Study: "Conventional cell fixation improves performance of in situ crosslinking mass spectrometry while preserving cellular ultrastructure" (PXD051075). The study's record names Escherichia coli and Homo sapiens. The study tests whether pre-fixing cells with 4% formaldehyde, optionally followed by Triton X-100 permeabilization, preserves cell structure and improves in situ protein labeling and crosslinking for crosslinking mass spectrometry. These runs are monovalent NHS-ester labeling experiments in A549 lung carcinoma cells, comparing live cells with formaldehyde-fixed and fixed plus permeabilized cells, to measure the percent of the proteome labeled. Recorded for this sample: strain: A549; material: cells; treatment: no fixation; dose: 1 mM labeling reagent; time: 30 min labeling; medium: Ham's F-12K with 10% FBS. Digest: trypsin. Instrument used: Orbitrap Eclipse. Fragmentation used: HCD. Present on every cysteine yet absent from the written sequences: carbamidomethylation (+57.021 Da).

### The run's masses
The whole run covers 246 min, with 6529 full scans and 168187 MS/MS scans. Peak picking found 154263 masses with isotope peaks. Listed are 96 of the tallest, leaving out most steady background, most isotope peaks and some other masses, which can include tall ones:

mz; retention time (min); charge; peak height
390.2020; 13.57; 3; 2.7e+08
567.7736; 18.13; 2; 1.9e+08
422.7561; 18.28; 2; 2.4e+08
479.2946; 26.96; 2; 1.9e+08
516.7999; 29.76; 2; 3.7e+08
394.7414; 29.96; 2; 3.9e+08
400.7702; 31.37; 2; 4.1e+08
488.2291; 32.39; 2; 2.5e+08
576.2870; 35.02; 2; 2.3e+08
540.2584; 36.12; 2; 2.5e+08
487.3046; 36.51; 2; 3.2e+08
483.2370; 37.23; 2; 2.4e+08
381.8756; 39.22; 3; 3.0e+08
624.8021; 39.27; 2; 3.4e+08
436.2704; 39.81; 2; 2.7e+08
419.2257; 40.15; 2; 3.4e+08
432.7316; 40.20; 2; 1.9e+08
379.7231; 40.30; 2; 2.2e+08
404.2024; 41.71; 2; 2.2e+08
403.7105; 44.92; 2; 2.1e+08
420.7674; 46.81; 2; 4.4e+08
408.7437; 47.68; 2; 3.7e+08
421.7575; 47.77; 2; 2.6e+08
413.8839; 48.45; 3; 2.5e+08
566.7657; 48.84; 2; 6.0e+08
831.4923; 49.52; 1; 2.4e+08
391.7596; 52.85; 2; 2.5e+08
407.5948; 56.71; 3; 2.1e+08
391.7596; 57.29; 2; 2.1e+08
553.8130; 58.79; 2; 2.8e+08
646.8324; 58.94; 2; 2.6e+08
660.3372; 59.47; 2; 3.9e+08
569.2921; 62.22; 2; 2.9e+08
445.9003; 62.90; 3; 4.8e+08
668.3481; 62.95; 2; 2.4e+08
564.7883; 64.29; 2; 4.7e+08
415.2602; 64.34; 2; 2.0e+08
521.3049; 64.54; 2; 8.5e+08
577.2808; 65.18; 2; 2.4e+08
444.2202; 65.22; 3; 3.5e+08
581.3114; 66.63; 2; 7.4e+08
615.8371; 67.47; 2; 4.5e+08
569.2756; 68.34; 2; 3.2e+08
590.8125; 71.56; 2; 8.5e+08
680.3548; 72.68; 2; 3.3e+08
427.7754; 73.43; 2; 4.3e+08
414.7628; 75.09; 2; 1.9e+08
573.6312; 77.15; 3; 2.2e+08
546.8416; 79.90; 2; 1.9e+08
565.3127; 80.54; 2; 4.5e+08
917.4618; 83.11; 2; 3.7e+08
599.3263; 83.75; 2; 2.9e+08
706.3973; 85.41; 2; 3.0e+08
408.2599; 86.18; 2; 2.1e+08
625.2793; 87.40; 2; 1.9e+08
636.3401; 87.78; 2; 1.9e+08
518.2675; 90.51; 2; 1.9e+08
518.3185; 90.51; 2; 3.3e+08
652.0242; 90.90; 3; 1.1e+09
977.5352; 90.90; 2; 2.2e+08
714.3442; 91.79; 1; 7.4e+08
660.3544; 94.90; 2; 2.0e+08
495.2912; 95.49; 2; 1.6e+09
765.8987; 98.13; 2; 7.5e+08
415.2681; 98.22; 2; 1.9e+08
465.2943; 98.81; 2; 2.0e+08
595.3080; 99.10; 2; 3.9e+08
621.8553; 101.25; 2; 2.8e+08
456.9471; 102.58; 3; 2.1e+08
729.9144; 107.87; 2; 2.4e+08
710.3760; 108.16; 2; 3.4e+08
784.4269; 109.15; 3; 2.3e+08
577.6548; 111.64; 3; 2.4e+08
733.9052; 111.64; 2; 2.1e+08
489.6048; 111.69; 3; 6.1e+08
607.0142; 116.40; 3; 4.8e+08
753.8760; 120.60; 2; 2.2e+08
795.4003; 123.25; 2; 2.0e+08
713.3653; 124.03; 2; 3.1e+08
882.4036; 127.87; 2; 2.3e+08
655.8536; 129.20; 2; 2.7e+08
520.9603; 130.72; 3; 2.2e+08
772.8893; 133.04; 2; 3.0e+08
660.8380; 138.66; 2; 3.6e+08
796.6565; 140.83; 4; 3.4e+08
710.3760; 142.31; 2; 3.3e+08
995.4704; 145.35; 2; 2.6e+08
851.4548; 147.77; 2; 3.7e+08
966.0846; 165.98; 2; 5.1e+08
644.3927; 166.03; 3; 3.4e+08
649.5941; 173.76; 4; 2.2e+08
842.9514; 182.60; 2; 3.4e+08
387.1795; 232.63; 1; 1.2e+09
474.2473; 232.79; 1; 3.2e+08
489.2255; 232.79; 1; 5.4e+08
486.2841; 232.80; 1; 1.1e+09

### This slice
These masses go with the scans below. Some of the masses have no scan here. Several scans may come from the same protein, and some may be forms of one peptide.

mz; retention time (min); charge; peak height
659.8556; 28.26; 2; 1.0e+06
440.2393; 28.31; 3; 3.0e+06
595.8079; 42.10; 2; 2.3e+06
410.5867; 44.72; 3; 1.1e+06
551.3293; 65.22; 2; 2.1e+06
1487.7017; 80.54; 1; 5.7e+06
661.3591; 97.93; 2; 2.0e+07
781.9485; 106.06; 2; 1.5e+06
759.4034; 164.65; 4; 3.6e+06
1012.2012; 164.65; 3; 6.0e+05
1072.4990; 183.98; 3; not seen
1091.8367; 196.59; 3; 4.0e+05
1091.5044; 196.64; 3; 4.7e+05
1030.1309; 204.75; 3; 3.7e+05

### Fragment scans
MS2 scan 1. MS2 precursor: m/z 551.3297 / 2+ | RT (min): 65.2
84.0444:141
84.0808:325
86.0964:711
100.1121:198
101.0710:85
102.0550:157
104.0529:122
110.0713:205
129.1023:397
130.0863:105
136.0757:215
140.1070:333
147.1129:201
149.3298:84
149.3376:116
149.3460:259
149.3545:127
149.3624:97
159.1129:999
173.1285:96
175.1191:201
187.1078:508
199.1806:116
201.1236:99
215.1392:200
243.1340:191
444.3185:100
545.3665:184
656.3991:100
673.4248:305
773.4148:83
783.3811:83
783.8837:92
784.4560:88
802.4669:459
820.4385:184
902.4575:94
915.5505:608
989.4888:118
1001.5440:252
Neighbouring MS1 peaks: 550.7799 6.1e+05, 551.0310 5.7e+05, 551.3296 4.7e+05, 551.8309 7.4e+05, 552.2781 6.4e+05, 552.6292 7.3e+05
Call: SVLEQTK(+56.03)LK
Chance of being right: 90%
Peak assignments: 84.0444 immonium E-18, 84.0808 immonium K-17, 86.0964 immonium L/I, 101.0710 immonium Q, 102.0550 immonium E, 129.1023 y1-18, 130.0863 y1-17, 147.1129 y1, 159.1129 a2, 187.1078 b2, 215.1392 internal LE-28, 243.1340 internal LE, 444.3185 y3, 545.3665 y4, 656.3991 y5-17, 673.4248 y5, 784.4560 y6-18, 802.4669 y6, 915.5505 y7

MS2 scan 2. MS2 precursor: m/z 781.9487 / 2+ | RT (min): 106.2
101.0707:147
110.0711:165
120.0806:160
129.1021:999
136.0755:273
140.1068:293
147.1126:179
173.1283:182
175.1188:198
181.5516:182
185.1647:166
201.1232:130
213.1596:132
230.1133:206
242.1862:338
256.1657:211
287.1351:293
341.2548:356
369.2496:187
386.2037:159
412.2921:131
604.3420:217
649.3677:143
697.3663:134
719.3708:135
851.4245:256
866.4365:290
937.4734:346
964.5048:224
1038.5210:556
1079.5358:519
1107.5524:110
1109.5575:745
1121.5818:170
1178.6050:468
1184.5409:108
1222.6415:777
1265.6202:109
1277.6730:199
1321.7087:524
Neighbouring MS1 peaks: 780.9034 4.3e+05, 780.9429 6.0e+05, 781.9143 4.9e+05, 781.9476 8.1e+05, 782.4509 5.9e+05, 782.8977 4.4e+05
Call: LKVLATAFDTTLGGR
Chance of being right: 99%
Peak assignments: 120.0806 immonium F, 175.1188 y1, 185.1647 internal VL-28, 213.1596 internal VL, 242.1862 b2, 341.2548 b3, 412.2921 internal KVLA, 604.3420 y6, 719.3708 y7, 866.4365 y8, 937.4734 y9, 1038.5210 y10, 1109.5575 y11, 1222.6415 y12, 1321.7087 y13

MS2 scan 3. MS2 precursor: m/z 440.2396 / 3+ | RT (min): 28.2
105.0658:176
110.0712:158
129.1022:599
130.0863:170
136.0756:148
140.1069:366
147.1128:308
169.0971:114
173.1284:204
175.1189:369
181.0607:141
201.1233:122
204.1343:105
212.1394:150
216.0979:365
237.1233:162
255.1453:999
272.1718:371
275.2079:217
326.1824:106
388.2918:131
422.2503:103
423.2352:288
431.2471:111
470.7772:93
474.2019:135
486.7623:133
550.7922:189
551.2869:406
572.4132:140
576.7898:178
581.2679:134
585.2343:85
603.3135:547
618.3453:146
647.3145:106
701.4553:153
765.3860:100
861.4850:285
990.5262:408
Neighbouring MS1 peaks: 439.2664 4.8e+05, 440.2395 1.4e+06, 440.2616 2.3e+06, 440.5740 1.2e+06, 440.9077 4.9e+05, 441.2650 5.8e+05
Call: LSQECEK(+56.03)LKK
Chance of being right: 90%
Peak assignments: 129.1022 y1-18, 130.0863 y1-17, 147.1128 y1, 173.1284 a2, 201.1233 b2, 275.2079 y2, 388.2918 y3, 431.2471 y6^2+, 474.2019 internal CEK(+56.03), 486.7623 y7-18^2+, 550.7922 y8-18^2+, 551.2869 y8-17^2+, 572.4132 y4, 603.3135 y9^2+, 701.4553 y5, 861.4850 y6, 990.5262 y7

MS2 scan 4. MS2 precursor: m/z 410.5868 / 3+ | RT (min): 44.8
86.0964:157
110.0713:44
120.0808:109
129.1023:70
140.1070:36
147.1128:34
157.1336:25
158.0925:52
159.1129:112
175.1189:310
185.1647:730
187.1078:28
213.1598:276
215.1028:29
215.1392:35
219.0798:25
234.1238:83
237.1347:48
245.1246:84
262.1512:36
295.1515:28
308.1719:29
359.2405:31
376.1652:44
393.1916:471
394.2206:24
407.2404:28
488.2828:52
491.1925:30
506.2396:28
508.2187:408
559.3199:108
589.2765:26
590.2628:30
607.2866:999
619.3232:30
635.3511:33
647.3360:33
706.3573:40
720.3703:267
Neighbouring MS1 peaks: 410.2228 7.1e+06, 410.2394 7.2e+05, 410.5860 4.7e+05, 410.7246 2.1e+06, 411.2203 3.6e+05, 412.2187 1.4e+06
Call: unassigned

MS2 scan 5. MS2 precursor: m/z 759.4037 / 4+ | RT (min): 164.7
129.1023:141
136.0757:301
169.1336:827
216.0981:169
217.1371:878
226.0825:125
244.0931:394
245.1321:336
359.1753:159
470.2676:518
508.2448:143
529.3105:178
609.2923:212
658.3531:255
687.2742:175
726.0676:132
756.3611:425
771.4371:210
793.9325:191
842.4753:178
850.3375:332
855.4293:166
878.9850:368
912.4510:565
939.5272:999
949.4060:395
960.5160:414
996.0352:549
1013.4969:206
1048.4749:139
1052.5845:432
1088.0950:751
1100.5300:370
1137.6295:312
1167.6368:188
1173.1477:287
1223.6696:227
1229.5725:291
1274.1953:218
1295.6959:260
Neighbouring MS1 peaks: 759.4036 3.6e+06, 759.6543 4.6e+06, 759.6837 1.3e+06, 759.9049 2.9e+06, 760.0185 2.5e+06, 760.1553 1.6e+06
Call: LMNETTAVALAYGIYKQDLPALEEKPR
Chance of being right: 99%
Peak assignments: 136.0757 immonium Y, 216.0981 internal NE-28, 217.1371 a2, 226.0825 internal NE-18, 244.0931 internal NE, 245.1321 b2, 359.1753 b3, 470.2676 y8^2+, 529.3105 y4, 658.3531 y5, 771.4371 y6, 793.9325 y13^2+, 842.4753 y7, 878.9850 y15^2+, 939.5272 y8, 960.5160 y16^2+, 996.0352 y17^2+, 1052.5845 y18^2+, 1088.0950 y19^2+, 1137.6295 y20^2+, 1167.6368 y10, 1173.1477 y21^2+, 1223.6696 y22^2+, 1274.1953 y23^2+, 1295.6959 y11

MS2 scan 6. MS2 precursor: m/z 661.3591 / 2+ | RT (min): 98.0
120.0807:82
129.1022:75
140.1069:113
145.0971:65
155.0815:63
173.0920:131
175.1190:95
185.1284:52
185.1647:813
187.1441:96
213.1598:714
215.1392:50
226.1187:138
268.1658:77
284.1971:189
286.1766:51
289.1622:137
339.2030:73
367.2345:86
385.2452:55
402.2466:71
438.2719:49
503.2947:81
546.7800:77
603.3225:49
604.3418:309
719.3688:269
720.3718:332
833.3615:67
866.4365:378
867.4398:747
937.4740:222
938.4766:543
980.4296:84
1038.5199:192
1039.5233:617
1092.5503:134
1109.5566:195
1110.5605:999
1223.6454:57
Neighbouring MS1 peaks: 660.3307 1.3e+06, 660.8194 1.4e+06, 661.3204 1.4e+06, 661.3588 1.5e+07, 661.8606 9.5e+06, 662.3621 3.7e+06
Against scan 2, this peptide measures about 241.18 Da lighter. Recurring here: that scan's y1, y6, y7, y8, y9, y10 and y11.
Call: VLATAFDTTLGGR
Chance of being right: 99%
Peak assignments: 120.0807 immonium F, 145.0971 internal AT-28, 155.0815 internal AT-18, 173.0920 internal AT, 175.1190 y1, 185.1284 internal LA, 185.1647 a2, 187.1441 internal TL-28, 213.1598 b2, 215.1392 internal TL, 268.1658 internal LAT-18, 284.1971 b3, 286.1766 internal LAT, 289.1622 y3, 367.2345 b4-18, 385.2452 b4, 402.2466 y4, 438.2719 b5-18, 503.2947 y5, 604.3418 y6, 719.3688 y7, 866.4365 y8, 937.4740 y9, 1038.5199 y10, 1109.5566 y11

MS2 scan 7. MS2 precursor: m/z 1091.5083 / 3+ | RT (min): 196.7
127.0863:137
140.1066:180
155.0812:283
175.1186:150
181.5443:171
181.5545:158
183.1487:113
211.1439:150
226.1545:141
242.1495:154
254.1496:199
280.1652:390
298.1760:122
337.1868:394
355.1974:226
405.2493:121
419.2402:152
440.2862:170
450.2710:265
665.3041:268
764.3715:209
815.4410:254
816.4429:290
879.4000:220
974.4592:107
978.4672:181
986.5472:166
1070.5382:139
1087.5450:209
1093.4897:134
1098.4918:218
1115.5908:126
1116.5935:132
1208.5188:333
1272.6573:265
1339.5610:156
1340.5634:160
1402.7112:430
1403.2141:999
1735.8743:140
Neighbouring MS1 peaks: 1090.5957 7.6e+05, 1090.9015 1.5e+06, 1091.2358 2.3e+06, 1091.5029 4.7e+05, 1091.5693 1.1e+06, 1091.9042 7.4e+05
Call: K(+56.03)LMSANASDLPLSIECFMN(+0.98)DVDVSGTMNR
Chance of being right: 35%
Peak assignments: 175.1186 y1, 280.1652 internal PLS-18, 298.1760 internal PLS, 665.3041 y6, 764.3715 y7, 879.4000 y8, 974.4592 b9, 978.4672 y9, 1087.5450 b10, 1093.4897 y10, 1208.5188 y11, 1339.5610 y12, 1340.5634 y12 isotope

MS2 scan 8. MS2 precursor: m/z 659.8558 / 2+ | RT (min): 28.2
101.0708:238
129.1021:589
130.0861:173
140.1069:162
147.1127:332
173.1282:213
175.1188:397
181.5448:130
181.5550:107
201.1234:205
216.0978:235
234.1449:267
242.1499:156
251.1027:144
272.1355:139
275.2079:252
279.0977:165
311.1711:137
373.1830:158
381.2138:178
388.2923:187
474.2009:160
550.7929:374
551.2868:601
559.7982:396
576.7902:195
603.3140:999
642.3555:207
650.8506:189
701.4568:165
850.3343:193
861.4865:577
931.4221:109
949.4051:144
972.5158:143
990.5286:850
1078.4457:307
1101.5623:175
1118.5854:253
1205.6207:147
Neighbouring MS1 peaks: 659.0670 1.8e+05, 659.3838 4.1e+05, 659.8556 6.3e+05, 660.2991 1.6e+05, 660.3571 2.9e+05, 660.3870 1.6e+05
The same neutral mass as scan 3, in a different charge state and at about the same time. Shared peaks include scan 3's b2, y1, y2, y3, y5, y6, y7 and y9^2+.
Call: LSQECEK(+56.03)LKK
Chance of being right: 90%
Peak assignments: 101.0708 immonium Q, 129.1021 y1-18, 130.0861 y1-17, 147.1127 y1, 173.1282 a2, 201.1234 b2, 216.0978 internal SQ, 275.2079 y2, 311.1711 b3-18, 388.2923 y3, 474.2009 internal CEK(+56.03), 550.7929 y8-18^2+, 551.2868 y8-17^2+, 559.7982 y8^2+, 603.3140 y9^2+, 650.8506 prec-18^2+, 701.4568 y5, 861.4865 y6, 931.4221 b7, 972.5158 y7-18, 990.5286 y7, 1101.5623 y8-17, 1118.5854 y8, 1205.6207 y9

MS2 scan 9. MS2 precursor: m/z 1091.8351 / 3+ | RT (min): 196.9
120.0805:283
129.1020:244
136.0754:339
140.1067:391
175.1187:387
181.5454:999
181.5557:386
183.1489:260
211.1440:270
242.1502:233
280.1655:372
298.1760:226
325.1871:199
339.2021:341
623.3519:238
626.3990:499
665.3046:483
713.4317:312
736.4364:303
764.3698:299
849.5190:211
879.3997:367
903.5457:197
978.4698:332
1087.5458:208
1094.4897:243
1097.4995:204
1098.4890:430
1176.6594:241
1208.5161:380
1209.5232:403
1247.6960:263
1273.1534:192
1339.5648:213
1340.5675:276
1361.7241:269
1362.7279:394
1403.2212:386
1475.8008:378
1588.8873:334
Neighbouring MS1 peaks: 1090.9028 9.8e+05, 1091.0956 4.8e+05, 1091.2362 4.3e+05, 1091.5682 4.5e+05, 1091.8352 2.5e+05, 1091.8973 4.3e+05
Call: K(+56.03)LMSANASDLPLSIECFMN(+0.98)DVDVSGTMNR via the M+1 peak
Chance of being right: 40%
Peak assignments: 120.0805 immonium F, 175.1187 y1, 280.1655 internal PLS-18, 298.1760 internal PLS, 665.3046 y6, 764.3698 y7, 879.3997 y8, 978.4698 y9, 1087.5458 b10, 1208.5161 y11, 1209.5232 y11 isotope, 1339.5648 y12, 1340.5675 y12 isotope

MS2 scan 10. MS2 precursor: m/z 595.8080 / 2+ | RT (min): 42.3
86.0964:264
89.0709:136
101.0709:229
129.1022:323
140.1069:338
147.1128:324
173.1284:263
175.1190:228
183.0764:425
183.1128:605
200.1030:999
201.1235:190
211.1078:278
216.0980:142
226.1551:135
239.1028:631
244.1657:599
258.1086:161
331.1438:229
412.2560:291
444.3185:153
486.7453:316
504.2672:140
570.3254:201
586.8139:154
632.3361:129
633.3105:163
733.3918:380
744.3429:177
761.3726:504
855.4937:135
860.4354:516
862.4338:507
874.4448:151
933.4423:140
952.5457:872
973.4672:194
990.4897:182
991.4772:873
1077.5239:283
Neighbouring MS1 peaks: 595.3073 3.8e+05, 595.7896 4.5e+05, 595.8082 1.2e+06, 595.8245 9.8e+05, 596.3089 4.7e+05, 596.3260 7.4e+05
Against scan 3, the neutral mass is about 128.10 Da lighter. Shared peaks include scan 3's b2 and y1. Moved by the same mass: scan 3's y4 to 444.3185 (y3 here), y6 to 733.3918 (y5 here), y7 to 862.4338 (y6 here).
Call: LSQECEK(+56.03)LK
Chance of being right: 90%
Peak assignments: 86.0964 immonium L/I, 101.0709 immonium Q, 129.1022 y1-18, 147.1128 y1, 173.1284 a2, 183.1128 b2-18, 201.1235 b2, 444.3185 y3, 486.7453 y7-18^2+, 733.3918 y5, 862.4338 y6, 973.4672 y7-17, 990.4897 y7, 1077.5239 y8

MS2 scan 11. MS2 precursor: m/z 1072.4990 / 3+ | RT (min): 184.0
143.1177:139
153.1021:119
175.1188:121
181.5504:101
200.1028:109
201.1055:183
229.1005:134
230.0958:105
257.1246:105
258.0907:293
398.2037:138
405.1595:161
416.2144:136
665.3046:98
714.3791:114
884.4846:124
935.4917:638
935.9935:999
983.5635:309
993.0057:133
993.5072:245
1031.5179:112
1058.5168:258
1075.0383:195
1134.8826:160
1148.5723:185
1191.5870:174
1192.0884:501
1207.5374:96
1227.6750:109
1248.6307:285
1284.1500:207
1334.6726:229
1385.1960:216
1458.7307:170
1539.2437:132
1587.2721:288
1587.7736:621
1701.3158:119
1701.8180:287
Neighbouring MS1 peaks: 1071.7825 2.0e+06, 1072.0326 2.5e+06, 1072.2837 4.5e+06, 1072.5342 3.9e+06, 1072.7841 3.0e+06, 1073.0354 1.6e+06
Call: KLMSANASDLPLSIECFMNDVDVSGTMNR
Chance of being right: 60%
Peak assignments: 175.1188 y1, 665.3046 y6, 1031.5179 b10, 1207.5374 y11
Likely interfering peptide: AVSTGVQAGIPMPCFTTALSFYDGYRHEMLPASLIQAQR/4 at m/z 1071.78, with 416.2144 b5, 714.3791 b8, 884.4846 b10, 983.5635 y9

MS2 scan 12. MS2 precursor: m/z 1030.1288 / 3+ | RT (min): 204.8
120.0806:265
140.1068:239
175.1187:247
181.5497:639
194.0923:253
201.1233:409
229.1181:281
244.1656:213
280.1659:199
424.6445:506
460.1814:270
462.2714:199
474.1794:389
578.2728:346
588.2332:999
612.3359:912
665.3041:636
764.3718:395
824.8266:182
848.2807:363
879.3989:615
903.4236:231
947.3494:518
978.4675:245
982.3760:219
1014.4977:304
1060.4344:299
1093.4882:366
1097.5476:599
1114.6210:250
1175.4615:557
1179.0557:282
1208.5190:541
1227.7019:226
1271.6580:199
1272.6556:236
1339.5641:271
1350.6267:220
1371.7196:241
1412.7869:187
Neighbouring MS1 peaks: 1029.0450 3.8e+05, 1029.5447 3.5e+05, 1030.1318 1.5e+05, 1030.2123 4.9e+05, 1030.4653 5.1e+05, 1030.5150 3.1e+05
Call: LMSANASDLPLSIECFMN(+0.98)DVDVSGTMNR
Chance of being right: 90%
Peak assignments: 120.0806 immonium F, 175.1187 y1, 578.2728 y5, 665.3041 y6, 764.3718 y7, 879.3989 y8, 903.4236 b9, 978.4675 y9, 1093.4882 y10, 1208.5190 y11, 1339.5641 y12

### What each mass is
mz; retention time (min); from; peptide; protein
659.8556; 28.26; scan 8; LSQECEK(+56.03)LKK; HSPA4
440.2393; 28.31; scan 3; LSQECEK(+56.03)LKK; HSPA4
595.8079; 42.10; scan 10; LSQECEK(+56.03)LK; HSPA4
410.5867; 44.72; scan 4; unknown; -
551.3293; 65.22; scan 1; SVLEQTK(+56.03)LK; HSPA4
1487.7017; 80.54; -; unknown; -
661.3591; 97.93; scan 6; VLATAFDTTLGGR; HSPA4
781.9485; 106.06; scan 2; LKVLATAFDTTLGGR; HSPA4
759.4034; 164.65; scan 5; LMNETTAVALAYGIYKQDLPALEEKPR; HSPA4
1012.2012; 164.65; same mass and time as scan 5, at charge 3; LMNETTAVALAYGIYKQDLPALEEKPR; HSPA4
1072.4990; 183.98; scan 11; KLMSANASDLPLSIECFMNDVDVSGTMNR (uncertain); HSPA4, if the peptide is right
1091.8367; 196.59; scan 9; K(+56.03)LMSANASDLPLSIECFMN(+0.98)DVDVSGTMNR via the M+1 peak (only a guess); HSPA4, if the peptide is right
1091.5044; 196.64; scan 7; K(+56.03)LMSANASDLPLSIECFMN(+0.98)DVDVSGTMNR (only a guess); HSPA4, if the peptide is right
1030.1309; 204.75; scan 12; LMSANASDLPLSIECFMN(+0.98)DVDVSGTMNR; HSPA4

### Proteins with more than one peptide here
- Scans 1, 2, 3, 5, 6, 8, 10 and 12: 7 peptides of Heat shock 70 kDa protein 4 (HSPA4, P34932). These scans cover residues 170-196, 220-234, 266-303 and 323-331 of its 840 residues. Scans 7, 9 and 11 may belong here too.